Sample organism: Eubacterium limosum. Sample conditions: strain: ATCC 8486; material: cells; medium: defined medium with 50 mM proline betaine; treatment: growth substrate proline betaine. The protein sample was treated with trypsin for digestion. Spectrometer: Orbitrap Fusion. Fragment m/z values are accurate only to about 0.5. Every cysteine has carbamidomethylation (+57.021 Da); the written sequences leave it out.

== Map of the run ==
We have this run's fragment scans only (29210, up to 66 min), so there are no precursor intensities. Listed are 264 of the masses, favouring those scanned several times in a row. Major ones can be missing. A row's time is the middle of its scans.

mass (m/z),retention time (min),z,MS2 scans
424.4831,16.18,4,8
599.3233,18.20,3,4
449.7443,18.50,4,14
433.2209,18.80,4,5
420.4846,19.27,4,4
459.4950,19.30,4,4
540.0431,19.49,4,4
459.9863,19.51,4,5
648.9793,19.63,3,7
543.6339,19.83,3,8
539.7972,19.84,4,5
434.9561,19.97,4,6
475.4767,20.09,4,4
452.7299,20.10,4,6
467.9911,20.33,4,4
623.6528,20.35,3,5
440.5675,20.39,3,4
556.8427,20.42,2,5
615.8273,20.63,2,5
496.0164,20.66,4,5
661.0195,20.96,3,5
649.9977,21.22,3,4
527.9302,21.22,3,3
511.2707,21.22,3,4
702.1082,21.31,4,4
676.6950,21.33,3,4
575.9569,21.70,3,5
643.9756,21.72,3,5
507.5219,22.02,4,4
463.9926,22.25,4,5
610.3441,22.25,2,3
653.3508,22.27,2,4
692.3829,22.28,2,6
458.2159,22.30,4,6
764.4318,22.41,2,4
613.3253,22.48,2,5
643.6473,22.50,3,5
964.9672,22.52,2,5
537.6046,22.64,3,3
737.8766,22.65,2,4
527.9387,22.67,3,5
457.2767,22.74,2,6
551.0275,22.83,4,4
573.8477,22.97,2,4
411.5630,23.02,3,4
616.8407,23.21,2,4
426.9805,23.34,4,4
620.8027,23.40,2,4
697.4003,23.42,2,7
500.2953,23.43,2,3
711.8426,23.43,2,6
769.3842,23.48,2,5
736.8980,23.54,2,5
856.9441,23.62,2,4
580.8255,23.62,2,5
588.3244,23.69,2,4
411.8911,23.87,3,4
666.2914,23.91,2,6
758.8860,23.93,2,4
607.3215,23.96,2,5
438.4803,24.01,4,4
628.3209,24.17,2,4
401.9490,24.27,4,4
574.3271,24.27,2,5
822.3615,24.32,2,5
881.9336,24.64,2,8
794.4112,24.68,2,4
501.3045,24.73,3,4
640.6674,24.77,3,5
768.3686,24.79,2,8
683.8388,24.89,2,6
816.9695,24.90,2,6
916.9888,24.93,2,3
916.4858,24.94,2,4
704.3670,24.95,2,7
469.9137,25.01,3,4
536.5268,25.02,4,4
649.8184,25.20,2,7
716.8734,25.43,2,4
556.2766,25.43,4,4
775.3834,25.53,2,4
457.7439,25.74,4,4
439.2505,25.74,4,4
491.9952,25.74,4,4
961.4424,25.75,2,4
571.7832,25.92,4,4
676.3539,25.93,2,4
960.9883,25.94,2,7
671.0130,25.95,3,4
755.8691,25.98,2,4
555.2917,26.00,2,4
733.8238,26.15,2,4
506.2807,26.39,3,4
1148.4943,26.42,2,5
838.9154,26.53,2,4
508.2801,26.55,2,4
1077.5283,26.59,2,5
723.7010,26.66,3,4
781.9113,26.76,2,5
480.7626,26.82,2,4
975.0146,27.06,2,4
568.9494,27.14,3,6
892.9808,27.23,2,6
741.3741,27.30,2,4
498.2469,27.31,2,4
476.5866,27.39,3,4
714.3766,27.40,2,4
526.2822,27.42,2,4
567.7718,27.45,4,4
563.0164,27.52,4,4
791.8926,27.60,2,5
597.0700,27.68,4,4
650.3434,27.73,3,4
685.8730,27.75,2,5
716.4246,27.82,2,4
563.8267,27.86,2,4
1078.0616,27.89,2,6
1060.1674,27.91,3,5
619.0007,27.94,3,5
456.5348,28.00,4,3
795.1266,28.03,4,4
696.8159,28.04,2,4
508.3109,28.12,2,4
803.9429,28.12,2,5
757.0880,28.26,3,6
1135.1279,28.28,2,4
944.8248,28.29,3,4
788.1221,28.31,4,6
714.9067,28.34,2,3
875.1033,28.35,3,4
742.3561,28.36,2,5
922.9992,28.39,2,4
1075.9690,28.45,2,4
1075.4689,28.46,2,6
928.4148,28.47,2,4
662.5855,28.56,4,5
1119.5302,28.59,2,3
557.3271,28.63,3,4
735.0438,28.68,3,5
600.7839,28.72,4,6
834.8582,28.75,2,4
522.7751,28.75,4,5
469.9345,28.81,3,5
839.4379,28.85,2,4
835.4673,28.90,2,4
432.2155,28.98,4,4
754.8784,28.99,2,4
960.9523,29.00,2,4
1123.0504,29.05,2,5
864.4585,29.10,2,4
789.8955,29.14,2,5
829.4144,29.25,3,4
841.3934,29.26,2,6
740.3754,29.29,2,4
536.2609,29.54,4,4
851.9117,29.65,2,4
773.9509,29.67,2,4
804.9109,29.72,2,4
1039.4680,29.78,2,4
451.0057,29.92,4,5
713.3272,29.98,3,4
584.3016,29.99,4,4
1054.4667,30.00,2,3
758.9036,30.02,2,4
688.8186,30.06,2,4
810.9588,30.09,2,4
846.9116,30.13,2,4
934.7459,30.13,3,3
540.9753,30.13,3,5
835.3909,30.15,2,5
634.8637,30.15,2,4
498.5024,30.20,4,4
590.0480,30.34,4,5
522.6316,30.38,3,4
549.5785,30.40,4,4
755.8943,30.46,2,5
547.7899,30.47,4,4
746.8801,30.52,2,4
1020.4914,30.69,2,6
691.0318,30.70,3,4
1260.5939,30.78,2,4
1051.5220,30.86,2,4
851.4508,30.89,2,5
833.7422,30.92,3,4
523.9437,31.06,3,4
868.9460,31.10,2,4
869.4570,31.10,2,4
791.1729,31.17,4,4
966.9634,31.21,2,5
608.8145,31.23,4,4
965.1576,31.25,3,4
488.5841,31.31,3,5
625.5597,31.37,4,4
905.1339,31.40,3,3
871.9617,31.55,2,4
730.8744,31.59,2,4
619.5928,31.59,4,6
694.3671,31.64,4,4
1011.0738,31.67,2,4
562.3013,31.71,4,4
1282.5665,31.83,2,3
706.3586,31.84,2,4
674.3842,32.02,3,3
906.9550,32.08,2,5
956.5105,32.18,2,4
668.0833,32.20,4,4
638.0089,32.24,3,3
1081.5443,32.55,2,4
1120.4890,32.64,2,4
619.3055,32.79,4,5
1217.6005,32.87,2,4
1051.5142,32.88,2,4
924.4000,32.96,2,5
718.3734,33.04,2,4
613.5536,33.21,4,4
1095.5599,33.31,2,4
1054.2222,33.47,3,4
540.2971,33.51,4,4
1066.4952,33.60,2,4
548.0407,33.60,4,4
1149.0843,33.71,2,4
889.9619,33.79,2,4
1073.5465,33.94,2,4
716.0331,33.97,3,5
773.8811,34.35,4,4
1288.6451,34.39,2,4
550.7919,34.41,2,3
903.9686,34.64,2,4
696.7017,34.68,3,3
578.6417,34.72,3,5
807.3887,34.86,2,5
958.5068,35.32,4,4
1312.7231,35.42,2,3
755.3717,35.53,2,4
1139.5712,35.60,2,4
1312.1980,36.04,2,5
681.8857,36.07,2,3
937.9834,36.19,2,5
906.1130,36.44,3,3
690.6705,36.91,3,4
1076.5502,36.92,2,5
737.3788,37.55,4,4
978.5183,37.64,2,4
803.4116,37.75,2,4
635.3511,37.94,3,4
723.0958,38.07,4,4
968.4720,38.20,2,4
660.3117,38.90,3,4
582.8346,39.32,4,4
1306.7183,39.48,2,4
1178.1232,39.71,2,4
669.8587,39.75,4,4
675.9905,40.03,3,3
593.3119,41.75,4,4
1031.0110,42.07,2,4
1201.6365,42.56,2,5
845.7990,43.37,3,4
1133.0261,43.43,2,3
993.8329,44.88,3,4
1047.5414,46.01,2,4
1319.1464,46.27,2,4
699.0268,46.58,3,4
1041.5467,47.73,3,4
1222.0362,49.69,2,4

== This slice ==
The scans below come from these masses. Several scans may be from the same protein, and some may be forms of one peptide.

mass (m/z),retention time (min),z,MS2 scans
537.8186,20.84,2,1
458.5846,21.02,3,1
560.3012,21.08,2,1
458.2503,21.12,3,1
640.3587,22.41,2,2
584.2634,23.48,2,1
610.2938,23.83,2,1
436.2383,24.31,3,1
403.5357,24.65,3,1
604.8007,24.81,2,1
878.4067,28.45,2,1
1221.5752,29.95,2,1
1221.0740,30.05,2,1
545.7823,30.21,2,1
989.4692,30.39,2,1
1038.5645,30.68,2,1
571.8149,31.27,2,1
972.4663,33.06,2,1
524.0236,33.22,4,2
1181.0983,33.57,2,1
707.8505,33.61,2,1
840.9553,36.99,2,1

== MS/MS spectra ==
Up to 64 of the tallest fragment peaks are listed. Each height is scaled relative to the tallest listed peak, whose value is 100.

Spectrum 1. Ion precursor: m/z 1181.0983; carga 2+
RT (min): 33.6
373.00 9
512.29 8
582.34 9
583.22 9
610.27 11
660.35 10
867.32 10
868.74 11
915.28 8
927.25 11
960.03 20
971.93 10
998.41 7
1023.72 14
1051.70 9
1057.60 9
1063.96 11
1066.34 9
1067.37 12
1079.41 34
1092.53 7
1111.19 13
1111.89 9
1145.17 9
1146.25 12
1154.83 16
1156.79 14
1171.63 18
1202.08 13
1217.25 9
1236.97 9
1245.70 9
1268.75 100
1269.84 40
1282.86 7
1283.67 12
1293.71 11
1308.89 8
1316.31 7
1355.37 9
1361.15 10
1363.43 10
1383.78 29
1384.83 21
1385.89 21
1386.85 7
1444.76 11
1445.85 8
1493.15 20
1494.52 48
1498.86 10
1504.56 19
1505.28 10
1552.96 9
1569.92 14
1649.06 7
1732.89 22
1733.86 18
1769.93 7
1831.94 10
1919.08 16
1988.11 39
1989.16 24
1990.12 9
Annotation: y11 1268.75; y12 1383.78; y13 1498.86; y14 1569.92; y15 1732.89; y15++ 867.32; y16 1831.94; y17 1919.08; y17++ 960.03; b11 1092.53; b19 1988.11; b6-NH3 512.29; b7-H2O 610.27; y11 isotope 1269.84; y12 isotope 1384.83; y15 isotope 1733.86; b19 isotope 1989.16
Putative peptide: GSALISVYADDPDLLKDVDPEK at M+1, probability 90%

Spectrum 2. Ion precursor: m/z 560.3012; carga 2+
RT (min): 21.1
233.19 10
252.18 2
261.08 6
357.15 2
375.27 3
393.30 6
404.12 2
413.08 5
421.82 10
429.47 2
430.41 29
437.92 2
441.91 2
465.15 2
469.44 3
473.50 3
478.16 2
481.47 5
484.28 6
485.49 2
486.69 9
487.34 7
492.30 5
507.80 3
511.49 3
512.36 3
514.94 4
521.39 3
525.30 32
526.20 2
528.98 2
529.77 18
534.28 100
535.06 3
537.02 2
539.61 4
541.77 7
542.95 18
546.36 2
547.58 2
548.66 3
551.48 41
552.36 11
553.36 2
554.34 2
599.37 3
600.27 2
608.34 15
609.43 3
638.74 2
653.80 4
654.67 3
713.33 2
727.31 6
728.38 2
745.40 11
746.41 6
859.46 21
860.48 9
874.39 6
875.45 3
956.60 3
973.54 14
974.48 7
Annotation: y3 393.30; y4 521.39; y5 608.34; y6 745.40; y7 859.46; y7++ 430.41; y8++ 486.69; b4 512.36; b5 599.37; b6 727.31; b7 874.39; b8 973.54; b3-H2O 357.15; a2 233.19; a4 484.28; precursor-H2O++ 551.48; y5 isotope 609.43; y6 isotope 746.41; y7 isotope 860.48; b7 isotope 875.45; b8 isotope 974.48
Putative peptide: FLNHSQFVK, probability 99%

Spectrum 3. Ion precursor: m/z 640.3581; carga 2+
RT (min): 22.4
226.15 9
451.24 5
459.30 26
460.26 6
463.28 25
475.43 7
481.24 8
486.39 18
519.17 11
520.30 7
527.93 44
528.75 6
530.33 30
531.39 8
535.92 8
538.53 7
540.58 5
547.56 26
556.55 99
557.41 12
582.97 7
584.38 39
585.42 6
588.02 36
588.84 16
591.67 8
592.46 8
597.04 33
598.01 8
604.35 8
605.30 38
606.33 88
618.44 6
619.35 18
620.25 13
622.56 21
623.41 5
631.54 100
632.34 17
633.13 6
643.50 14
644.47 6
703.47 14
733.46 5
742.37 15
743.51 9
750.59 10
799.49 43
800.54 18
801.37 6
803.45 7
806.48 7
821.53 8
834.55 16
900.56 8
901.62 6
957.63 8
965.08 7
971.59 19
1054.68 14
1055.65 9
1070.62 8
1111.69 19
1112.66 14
Annotation: none made
Putative peptide: no peptide assigned

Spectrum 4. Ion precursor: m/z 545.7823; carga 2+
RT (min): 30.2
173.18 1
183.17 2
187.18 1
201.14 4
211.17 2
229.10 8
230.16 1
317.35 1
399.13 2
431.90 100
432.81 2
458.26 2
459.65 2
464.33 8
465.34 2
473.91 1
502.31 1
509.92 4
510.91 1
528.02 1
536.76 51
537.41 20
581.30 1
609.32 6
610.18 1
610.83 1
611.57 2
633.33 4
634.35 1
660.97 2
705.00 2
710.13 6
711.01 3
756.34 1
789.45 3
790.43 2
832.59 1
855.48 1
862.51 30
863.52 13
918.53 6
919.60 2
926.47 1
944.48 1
Annotation: y4 464.33; y7 862.51; y7++ 431.90; b2 229.10; y5-NH3 633.33; b2-H2O 211.17; b5-H2O 609.32; precursor-H2O++ 536.76; y4 isotope 465.34; b5-H2O isotope 610.18; y5-NH3 isotope 634.35; y7 isotope 863.52
Putative peptide: EVPDWFVAK, probability 85%

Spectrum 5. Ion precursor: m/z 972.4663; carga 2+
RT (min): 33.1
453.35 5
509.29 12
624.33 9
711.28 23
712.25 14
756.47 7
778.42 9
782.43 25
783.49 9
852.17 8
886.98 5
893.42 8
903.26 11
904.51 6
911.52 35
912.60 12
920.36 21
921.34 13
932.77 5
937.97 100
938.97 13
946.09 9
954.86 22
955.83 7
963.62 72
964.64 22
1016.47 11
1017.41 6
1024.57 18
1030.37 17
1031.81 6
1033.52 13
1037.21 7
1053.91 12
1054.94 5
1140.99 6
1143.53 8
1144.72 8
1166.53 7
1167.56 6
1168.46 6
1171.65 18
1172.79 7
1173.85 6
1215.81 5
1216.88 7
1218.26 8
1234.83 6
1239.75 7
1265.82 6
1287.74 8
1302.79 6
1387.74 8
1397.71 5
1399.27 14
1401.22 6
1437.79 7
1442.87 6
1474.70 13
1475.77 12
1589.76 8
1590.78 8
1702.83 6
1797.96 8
Annotation: y4 509.29; y5 624.33; y6 711.28; y7 782.43; y8 911.52; y9 1024.57; y10 1171.65; y12 1387.74; y13 1474.70; y14 1589.76; y15 1702.83; y15++ 852.17; b8 920.36; b9 1033.52; y8-H2O 893.42; b4-NH3 453.35; b7-NH3 756.47; b9-NH3 1016.47; b12-H2O 1302.79; precursor-H2O++ 963.62; y7 isotope 783.49; y8 isotope 912.60; b8 isotope 921.34; b9-NH3 isotope 1017.41; y10 isotope 1172.79; y13 isotope 1475.77; y14 isotope 1590.78
Putative peptide: QILDSTDFIEASDSFQK, probability 99%

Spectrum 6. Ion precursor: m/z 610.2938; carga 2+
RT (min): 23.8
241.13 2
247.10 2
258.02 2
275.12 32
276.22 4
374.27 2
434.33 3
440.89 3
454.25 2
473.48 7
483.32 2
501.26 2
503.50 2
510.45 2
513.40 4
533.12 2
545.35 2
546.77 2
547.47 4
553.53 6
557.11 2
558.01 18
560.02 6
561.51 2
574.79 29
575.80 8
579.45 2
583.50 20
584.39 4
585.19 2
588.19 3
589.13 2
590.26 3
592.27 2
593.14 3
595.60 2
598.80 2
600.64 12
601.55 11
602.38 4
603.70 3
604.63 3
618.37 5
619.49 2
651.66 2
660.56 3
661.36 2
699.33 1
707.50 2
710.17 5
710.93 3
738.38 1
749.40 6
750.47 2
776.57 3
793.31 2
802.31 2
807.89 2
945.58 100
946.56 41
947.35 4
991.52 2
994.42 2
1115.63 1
Annotation: y2 276.22; y4 434.33; y5 547.47; y6 618.37; y7 749.40; y9 945.58; y9++ 473.48; y10++ 553.53; b2 275.12; b4-NH3 454.25; y6 isotope 619.49; y7 isotope 750.47; y9 isotope 946.56
Putative peptide: NCPVMAITGEK, probability 99%

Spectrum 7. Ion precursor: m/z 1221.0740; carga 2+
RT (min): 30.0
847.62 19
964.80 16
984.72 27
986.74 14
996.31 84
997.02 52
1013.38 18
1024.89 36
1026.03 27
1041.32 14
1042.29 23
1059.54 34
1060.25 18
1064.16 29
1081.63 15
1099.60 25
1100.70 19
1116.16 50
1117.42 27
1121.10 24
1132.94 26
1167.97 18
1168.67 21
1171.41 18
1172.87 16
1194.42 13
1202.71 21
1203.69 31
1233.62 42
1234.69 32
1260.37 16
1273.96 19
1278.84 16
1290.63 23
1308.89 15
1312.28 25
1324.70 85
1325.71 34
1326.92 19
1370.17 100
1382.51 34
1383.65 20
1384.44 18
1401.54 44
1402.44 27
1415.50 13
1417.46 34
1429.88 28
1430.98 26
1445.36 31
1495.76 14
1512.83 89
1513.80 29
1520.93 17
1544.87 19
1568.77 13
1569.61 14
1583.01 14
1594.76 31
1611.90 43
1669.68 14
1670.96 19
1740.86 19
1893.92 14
Annotation: y8 847.62; y9 984.72; y12 1324.70; y14 1512.83; y15 1611.90; y16 1740.86; y20++ 1064.16; b10 986.74; b11 1117.42; b15 1594.76; b17 1893.92; y10-NH3 1081.63; y14-NH3 1495.76; b11-H2O 1099.60; b11-H2O isotope 1100.70; y12 isotope 1325.71; y14 isotope 1513.80
Putative peptide: NSLGTDIEVGMPENHIWAGGSEK, probability 90%

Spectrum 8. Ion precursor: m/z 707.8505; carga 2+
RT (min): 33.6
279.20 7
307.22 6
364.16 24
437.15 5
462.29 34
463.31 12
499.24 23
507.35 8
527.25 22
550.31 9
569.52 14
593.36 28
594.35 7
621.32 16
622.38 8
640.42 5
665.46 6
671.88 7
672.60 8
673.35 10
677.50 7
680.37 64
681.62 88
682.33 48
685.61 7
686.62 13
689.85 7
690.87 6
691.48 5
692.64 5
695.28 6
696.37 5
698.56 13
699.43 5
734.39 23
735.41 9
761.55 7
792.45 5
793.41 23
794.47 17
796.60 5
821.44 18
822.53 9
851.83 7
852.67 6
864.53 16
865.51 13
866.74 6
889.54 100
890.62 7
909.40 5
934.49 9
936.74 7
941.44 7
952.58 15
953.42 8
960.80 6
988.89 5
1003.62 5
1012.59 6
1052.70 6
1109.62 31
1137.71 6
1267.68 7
Annotation: y4 462.29; y5 593.36; y6 680.37; y7 793.41; y8 864.53; y10 1137.71; y10++ 569.52; b3 437.15; b4 550.31; b5 621.32; b6 734.39; b7 821.44; b8 952.58; b11 1267.68; b8-H2O 934.49; precursor-H2O++ 698.56; y4 isotope 463.31; y5 isotope 594.35; b5 isotope 622.38; b6 isotope 735.41; b7 isotope 822.53; b8 isotope 953.42
Putative peptide: FECLAISMPAFK at M+1, probability 99%

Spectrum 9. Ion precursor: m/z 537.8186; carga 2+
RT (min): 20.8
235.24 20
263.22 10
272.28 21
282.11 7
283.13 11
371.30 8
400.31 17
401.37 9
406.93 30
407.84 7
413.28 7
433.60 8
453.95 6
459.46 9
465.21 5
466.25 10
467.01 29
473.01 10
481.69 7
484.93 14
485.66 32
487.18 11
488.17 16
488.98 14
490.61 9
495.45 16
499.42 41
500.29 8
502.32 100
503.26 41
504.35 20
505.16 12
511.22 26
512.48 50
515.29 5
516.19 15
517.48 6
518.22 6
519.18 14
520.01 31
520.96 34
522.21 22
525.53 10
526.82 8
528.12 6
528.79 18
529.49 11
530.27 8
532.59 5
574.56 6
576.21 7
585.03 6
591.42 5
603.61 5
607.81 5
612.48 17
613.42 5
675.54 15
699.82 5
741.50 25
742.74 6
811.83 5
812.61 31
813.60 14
Annotation: y2 272.28; y3 400.31; y4 499.42; y5 612.48; y6 741.50; y6++ 371.30; y7 812.61; y7++ 406.93; b2 263.22; b6 675.54; a2 235.24; precursor-H2O++ 528.79; y4 isotope 500.29; y5 isotope 613.42; y7 isotope 813.60
Putative peptide: VYAELVKPR, probability 99%

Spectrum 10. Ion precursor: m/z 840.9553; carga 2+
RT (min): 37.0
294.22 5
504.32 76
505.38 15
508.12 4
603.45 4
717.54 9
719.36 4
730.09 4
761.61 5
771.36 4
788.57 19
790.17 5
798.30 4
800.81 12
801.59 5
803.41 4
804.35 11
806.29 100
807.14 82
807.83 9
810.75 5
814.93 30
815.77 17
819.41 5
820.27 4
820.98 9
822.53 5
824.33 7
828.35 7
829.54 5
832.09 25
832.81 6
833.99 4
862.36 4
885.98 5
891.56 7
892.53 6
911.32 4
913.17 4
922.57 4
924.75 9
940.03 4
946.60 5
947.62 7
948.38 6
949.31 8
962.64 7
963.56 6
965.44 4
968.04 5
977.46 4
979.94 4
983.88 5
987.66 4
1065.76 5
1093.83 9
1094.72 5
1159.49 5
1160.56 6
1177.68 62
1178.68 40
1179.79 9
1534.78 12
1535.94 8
Annotation: y2 294.22; y4 504.32; y5 603.45; y6 717.54; y7 804.35; y8 891.56; y9 962.64; y10 1093.83; b6 719.36; b11 1177.68; b14 1534.78; b9-H2O 946.60; b11-NH3 1160.56; precursor-H2O++ 832.09; y4 isotope 505.38; y10 isotope 1094.72; b11 isotope 1178.68; b14 isotope 1535.94
Putative peptide: LVDFIMASSNVPIFK, probability 99%

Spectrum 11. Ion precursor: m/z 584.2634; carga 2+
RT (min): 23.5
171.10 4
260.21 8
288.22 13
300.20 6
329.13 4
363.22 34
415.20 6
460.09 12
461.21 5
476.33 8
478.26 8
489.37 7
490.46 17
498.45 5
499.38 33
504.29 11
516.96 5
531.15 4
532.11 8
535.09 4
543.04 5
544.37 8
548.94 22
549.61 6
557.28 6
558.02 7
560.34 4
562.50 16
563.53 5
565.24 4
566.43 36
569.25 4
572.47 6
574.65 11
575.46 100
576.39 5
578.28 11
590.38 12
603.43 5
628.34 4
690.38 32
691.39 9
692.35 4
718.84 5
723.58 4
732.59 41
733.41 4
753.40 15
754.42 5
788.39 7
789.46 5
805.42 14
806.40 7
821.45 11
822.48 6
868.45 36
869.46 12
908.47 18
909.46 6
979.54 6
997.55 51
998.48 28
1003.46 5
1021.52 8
Annotation: y4 504.29; y5 603.43; y6 690.38; y7 821.45; y8 908.47; y9++ 498.45; b5 478.26; b6 565.24; b10 1021.52; b4-H2O 329.13; b5-H2O 460.09; b10-H2O 1003.46; y2 or b3 260.21; precursor-H2O++ 575.46; b5-H2O isotope 461.21; y6 isotope 691.39; y7 isotope 822.48; y8 isotope 909.46
Putative peptide: DGSSMSVDELK, probability 99%

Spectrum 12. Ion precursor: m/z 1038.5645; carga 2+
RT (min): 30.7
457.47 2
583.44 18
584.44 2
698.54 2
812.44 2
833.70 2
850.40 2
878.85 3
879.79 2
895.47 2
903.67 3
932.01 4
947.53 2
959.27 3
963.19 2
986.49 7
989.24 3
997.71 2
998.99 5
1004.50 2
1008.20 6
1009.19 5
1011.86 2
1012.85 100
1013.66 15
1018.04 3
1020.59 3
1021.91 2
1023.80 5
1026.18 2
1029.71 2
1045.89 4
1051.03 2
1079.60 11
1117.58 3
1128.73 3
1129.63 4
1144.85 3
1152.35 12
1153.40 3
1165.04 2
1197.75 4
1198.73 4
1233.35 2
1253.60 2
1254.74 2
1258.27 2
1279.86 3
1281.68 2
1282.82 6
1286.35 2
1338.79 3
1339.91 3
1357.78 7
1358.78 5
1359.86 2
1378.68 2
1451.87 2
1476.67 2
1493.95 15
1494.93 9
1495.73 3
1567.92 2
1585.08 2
Annotation: y5 583.44; y6 698.54; y9 997.71; y10 1144.85; y12 1338.79; y13 1451.87; b10 1079.60; b12 1279.86; b13 1378.68; b14 1493.95; precursor-H2O++ 1029.71; y5 isotope 584.44; y12 isotope 1339.91; b14 isotope 1494.93
Putative peptide: ITHSADLGHFLSVDPVVIR, probability 90%

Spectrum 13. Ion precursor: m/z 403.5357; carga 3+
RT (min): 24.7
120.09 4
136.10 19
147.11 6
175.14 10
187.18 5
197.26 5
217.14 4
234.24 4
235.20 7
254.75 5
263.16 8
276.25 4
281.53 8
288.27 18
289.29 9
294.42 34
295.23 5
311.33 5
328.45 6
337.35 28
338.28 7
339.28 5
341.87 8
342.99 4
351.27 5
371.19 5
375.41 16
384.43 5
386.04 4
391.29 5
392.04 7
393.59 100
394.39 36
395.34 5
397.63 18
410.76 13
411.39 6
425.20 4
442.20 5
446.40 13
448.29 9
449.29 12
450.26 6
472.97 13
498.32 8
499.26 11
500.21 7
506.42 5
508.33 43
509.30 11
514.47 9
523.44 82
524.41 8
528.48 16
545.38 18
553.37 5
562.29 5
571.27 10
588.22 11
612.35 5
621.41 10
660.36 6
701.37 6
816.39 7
Annotation: y1 147.11; y2 294.42; y3 393.59; y4 508.33; y5 621.41; y5++ 311.33; y8++ 472.97; y9++ 523.44; b5 588.22; b6 701.37; b6++ 351.27; b7 816.39; y2-H2O 276.25; y9-H2O++ 514.47; b8-H2O++ 449.29; precursor-H2O+++ 397.63; Imm-F 120.09; Imm-Y 136.10; y4 isotope 509.30
Putative peptide: YTHADLDVFK, probability 99%

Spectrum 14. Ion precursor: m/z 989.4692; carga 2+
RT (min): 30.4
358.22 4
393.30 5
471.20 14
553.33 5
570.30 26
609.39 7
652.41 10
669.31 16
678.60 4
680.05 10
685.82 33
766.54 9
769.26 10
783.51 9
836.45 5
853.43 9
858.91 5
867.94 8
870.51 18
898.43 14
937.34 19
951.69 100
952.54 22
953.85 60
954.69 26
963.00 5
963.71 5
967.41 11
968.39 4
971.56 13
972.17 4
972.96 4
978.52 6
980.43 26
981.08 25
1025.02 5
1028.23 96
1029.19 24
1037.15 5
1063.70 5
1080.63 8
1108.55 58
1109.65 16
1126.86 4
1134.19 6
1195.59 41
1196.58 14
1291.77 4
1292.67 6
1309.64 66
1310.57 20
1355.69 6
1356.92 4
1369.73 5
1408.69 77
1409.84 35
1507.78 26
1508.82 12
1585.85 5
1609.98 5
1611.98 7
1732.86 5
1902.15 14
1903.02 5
Annotation: y3 393.30; y5 609.39; y6 769.26; y7 898.43; y9 1108.55; y10 1195.59; y11 1309.64; y12 1408.69; y13 1507.78; y15++ 867.94; b3 358.22; b4 471.20; b5 570.30; b6 669.31; b7 783.51; b8 870.51; b9 967.41; b10 1080.63; b12 1369.73; b14 1585.85; b15 1732.86; y11-NH3 1292.67; b5-NH3 553.33; b6-NH3 652.41; b7-NH3 766.54; b8-NH3 853.43; b10-NH3 1063.70; precursor-H2O++ 980.43; b9 isotope 968.39; y9 isotope 1109.65; y10 isotope 1196.58; y11 isotope 1310.57; y12 isotope 1409.84; y13 isotope 1508.82
Putative peptide: DQNLVVNSPIECSEFAR, probability 99%

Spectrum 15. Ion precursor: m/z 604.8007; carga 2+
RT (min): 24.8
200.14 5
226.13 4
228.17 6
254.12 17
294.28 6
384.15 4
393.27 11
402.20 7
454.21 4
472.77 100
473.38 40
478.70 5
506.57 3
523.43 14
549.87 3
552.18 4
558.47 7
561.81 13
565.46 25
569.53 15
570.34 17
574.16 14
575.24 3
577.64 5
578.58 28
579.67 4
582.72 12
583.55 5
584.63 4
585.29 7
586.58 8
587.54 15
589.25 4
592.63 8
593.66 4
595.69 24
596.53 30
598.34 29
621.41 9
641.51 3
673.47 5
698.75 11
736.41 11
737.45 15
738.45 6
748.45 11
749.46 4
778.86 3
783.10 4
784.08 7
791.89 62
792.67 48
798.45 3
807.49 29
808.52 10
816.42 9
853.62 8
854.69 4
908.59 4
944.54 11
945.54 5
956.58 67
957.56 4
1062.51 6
The same neutral mass as scan 13, in a different charge state and at about the same time. Shared peaks include scan 13's b7, y2, y3, y5, y8++ and y9++.
Annotation: y2 294.28; y3 393.27; y5 621.41; y6 736.41; y7 807.49; y8 944.54; y8++ 472.77; y9++ 523.43; b3 402.20; b7 816.42; b9 1062.51; b3-H2O 384.15; b5-H2O 570.34; b7-H2O 798.45; precursor-H2O++ 595.69; y7 isotope 808.52; y8 isotope 945.54
Putative peptide: YTHADLDVFK, probability 99%

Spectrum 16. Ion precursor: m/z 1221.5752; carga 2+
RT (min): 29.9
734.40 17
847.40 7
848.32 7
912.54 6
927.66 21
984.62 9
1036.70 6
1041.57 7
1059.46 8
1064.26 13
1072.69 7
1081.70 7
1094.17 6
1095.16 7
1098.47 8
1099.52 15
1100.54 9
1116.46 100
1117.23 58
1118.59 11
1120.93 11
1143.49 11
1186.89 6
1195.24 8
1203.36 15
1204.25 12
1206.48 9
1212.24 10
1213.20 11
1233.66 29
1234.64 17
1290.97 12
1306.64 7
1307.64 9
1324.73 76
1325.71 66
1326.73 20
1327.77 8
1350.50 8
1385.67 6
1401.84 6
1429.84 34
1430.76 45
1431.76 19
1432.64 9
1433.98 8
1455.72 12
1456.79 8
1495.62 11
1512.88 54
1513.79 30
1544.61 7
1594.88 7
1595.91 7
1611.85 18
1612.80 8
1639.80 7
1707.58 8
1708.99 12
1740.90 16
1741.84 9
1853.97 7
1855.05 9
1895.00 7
Annotation: y7 734.40; y8 847.40; y9 984.62; y10 1098.47; y12 1324.73; y13 1455.72; y14 1512.88; y15 1611.85; y16 1740.90; y17 1853.97; y17++ 927.66; y20++ 1064.26; y21++ 1120.93; y10-NH3 1081.70; y12-H2O 1306.64; y12-NH3 1307.64; b9-NH3 912.54; b11-H2O 1099.52; precursor-H2O++ 1212.24; y12 isotope 1325.71; y13 isotope 1456.79; y14 isotope 1513.79; y15 isotope 1612.80; y16 isotope 1741.84; y17 isotope 1855.05
Putative peptide: NSLGTDIEVGMPENHIWAGGSEK at M+1, probability 99%

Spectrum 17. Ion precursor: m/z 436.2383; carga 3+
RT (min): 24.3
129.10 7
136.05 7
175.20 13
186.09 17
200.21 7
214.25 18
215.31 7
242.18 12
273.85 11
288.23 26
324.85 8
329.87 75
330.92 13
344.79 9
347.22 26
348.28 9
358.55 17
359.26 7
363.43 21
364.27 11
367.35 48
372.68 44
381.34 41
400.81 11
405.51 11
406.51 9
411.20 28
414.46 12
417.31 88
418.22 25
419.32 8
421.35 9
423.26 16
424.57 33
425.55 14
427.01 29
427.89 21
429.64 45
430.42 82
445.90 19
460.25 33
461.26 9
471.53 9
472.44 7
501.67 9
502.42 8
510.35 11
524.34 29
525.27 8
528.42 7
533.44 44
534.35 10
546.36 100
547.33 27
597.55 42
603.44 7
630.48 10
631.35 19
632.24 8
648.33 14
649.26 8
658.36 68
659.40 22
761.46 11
Annotation: y1 175.20; y2 288.23; y3 417.31; y4 546.36; y4++ 273.85; y8++ 533.44; y9++ 597.55; b2 242.18; b5 648.33; b5++ 324.85; b6 761.46; b6++ 381.34; b7++ 445.90; b8++ 510.35; y4-H2O 528.42; a2 214.25; precursor-H2O+++ 430.42; Imm-Y 136.05; y3 isotope 418.22; y4 isotope 547.33; b5 isotope 649.26
Putative peptide: IKYENLEELR, probability 99%

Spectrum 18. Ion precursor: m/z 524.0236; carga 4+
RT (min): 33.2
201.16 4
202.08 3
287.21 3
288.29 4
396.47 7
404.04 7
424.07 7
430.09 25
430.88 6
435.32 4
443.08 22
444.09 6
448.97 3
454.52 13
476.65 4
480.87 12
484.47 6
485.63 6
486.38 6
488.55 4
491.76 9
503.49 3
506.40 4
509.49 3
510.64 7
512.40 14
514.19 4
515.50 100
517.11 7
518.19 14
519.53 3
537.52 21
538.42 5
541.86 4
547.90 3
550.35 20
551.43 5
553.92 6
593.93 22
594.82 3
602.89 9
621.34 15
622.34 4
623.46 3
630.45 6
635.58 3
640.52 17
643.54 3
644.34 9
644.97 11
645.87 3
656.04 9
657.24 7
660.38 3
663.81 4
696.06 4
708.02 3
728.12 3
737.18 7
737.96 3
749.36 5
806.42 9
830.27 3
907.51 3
Annotation: y2 288.29; y3 435.32; y4 550.35; y5 621.34; y6 749.36; y7 806.42; y8 907.51; y8++ 454.52; b9++ 480.87; b10++ 537.52; b11++ 593.93; b12++ 644.34; b12+++ 430.09; b14+++ 491.76; b15+++ 515.50; b17+++ 602.89; b18+++ 640.52; b4-H2O or b13-H2O+++ 443.08; y4 isotope 551.43; y5 isotope 622.34
Putative peptide: HDHASLGELILTGQADFIR, probability 99%

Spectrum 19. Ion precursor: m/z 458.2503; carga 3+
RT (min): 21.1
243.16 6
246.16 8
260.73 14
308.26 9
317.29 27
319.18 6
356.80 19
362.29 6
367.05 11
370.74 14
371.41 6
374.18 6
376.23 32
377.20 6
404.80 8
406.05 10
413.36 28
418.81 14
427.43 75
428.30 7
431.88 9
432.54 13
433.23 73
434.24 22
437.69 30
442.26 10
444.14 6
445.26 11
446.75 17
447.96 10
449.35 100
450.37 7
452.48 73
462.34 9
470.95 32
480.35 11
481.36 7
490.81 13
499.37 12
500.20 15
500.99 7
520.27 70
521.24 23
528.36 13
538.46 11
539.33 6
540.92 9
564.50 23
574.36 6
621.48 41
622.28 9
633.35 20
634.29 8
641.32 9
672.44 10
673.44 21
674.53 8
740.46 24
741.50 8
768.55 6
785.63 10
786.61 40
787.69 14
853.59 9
Annotation: y3 319.18; y4 376.23; y5 433.23; y6 520.27; y6++ 260.73; y7 633.35; y7++ 317.29; y8++ 367.05; y12++ 564.50; y13++ 621.48; b2 246.16; b3 374.18; b6 641.32; b7 740.46; b7++ 370.74; b8 853.59; b8++ 427.43; b9++ 470.95; b10++ 499.37; y11++ or a5 500.20; precursor-H2O+++ 452.48; y4 isotope 377.20; y5 isotope 434.24; y6 isotope 521.24; y7 isotope 634.29; b7 isotope 741.50
Putative peptide: MNKPGLVLSGGGSR, probability 99%

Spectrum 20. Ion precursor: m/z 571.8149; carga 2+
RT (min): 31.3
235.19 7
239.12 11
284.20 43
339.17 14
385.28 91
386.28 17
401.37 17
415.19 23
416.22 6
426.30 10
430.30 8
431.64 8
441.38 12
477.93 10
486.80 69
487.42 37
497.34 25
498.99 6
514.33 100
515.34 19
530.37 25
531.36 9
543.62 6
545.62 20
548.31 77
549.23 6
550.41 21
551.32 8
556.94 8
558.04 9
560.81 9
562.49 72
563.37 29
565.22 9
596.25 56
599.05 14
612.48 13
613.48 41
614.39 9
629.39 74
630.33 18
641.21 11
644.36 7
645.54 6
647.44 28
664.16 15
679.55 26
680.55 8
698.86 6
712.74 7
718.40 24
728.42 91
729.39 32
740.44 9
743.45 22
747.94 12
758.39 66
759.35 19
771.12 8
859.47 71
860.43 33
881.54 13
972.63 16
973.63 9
Annotation: y3 385.28; y4 514.33; y5 613.48; y6 728.42; y7 859.47; y7++ 430.30; y8 972.63; y8++ 486.80; y9++ 543.62; b3 284.20; b4 415.19; b5 530.37; b6 629.39; b7 758.39; y4-NH3 497.34; b7-H2O 740.44; precursor-H2O++ 562.49; y3 isotope 386.28; b4 isotope 416.22; y4 isotope 515.34; b5 isotope 531.36; y5 isotope 614.39; b6 isotope 630.33; y6 isotope 729.39; b7 isotope 759.35; y7 isotope 860.43; y8 isotope 973.63
Putative peptide: GLLMDVEPLR, probability 99%

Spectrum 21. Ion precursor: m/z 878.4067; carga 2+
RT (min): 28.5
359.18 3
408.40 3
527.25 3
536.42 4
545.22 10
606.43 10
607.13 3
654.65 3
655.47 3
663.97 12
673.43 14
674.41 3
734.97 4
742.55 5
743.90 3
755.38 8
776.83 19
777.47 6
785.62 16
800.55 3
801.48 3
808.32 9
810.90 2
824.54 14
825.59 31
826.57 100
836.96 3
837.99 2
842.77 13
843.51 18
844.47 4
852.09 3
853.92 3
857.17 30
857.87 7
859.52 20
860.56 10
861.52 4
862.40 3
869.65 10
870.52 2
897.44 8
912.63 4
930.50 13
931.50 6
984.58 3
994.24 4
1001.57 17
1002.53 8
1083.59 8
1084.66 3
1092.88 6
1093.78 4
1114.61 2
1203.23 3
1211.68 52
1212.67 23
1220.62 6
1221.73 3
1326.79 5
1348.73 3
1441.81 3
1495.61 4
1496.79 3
Annotation: y3 408.40; y4 536.42; y5 673.43; y6 859.52; y7 930.50; y8 1001.57; y9 1114.61; y10 1211.68; y10++ 606.43; y11 1326.79; y11++ 663.97; y12 1441.81; y13++ 785.62; b5 545.22; b7 755.38; b8 826.57; b9 897.44; b10 1083.59; b11 1220.62; b12 1348.73; b13 1495.61; y8-NH3 984.58; b5-H2O 527.25; b8-H2O 808.32; precursor-H2O++ 869.65; y5 isotope 674.41; y6 isotope 860.56; y7 isotope 931.50; y8 isotope 1002.53; b10 isotope 1084.66; y10 isotope 1212.67; b11 isotope 1221.73; b13 isotope 1496.79
Putative peptide: ADQDDPIAAWHQFNK, probability 99%

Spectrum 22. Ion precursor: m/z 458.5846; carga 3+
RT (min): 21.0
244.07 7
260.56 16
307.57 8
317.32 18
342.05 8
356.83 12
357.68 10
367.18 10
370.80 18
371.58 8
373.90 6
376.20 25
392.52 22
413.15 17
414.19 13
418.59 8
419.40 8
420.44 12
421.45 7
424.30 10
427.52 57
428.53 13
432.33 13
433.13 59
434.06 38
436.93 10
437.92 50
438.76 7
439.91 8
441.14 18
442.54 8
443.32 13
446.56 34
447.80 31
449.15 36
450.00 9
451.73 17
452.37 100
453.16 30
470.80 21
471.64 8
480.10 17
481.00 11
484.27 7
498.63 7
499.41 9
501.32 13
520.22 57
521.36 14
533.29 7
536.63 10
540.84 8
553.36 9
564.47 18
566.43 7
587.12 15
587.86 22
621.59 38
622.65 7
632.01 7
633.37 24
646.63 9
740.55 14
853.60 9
Annotation: y4 376.20; y5 433.13; y6 520.22; y7 633.37; y7++ 317.32; y10++ 451.73; y12++ 564.47; y13++ 621.59; b7 740.55; b7++ 370.80; b8 853.60; b8++ 427.52; b9++ 470.80; b10++ 499.41; y2-H2O 244.07; y6 isotope 521.36
Putative peptide: MNKPGLVLSGGGSR at M+1, probability 99%

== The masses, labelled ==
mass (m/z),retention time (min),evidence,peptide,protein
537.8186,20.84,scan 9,VYAELVKPR,4Fe-4S binding protein (A0AAC9QSE2)
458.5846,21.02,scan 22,MNKPGLVLSGGGSR at M+1,Patatin-like phospholipase family protein (A0ABT5UKW8)
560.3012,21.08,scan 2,FLNHSQFVK,Aminopeptidase (A0ABT5UQI1)
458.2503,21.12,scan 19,MNKPGLVLSGGGSR,Patatin-like phospholipase family protein (A0ABT5UKW8)
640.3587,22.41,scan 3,unknown,-
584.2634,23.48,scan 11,DGSSMSVDELK,Aminopeptidase (A0ABT5UQI1)
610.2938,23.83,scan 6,NCPVMAITGEK,4Fe-4S binding protein (A0AAC9QSE2)
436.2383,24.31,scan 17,IKYENLEELR,Patatin-like phospholipase family protein (A0ABT5UKW8)
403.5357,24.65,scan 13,YTHADLDVFK,Aminopeptidase (A0ABT5UQI1)
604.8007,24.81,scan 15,YTHADLDVFK,Aminopeptidase (A0ABT5UQI1)
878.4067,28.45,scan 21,ADQDDPIAAWHQFNK,Aminopeptidase (A0ABT5UQI1)
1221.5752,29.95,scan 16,NSLGTDIEVGMPENHIWAGGSEK at M+1,Aminopeptidase (A0ABT5UQI1)
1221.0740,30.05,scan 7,NSLGTDIEVGMPENHIWAGGSEK,Aminopeptidase (A0ABT5UQI1)
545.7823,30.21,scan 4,EVPDWFVAK,Aminopeptidase (A0ABT5UQI1)
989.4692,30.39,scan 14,DQNLVVNSPIECSEFAR,Aminopeptidase (A0ABT5UQI1)
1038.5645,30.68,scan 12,ITHSADLGHFLSVDPVVIR,Patatin-like phospholipase family protein (A0ABT5UKW8)
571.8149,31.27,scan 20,GLLMDVEPLR,Patatin-like phospholipase family protein (A0ABT5UKW8)
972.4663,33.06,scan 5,QILDSTDFIEASDSFQK,Patatin-like phospholipase family protein (A0ABT5UKW8)
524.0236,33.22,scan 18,HDHASLGELILTGQADFIR,Patatin-like phospholipase family protein (A0ABT5UKW8)
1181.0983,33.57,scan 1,GSALISVYADDPDLLKDVDPEK at M+1,Aminopeptidase (A0ABT5UQI1)
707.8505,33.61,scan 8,FECLAISMPAFK at M+1,4Fe-4S binding protein (A0AAC9QSE2)
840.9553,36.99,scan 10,LVDFIMASSNVPIFK,Patatin-like phospholipase family protein (A0ABT5UKW8)

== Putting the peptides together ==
- Scans 1, 2, 4, 7, 11, 13, 14, 15, 16 and 21: 8 peptides of Aminopeptidase (PTZ04_13020, A0ABT5UQI1). These scans cover residues 23-39, 67-85, 93-114, 177-191, 199-207, 212-234 and 357-367 of its 409 residues.
- Scans 5, 10, 12, 17, 18, 19, 20 and 22: 7 peptides of Patatin-like phospholipase family protein (PTZ04_04760, A0ABT5UKW8). These scans cover residues 1-14, 74-83, 127-141, 188-216 and 330-365 of its 411 residues.
- Scans 6, 8 and 9: 3 peptides of 4Fe-4S binding protein (B2M23_04650, A0AAC9QSE2). These scans cover residues 18-28, 92-103 and 108-116 of its 139 residues.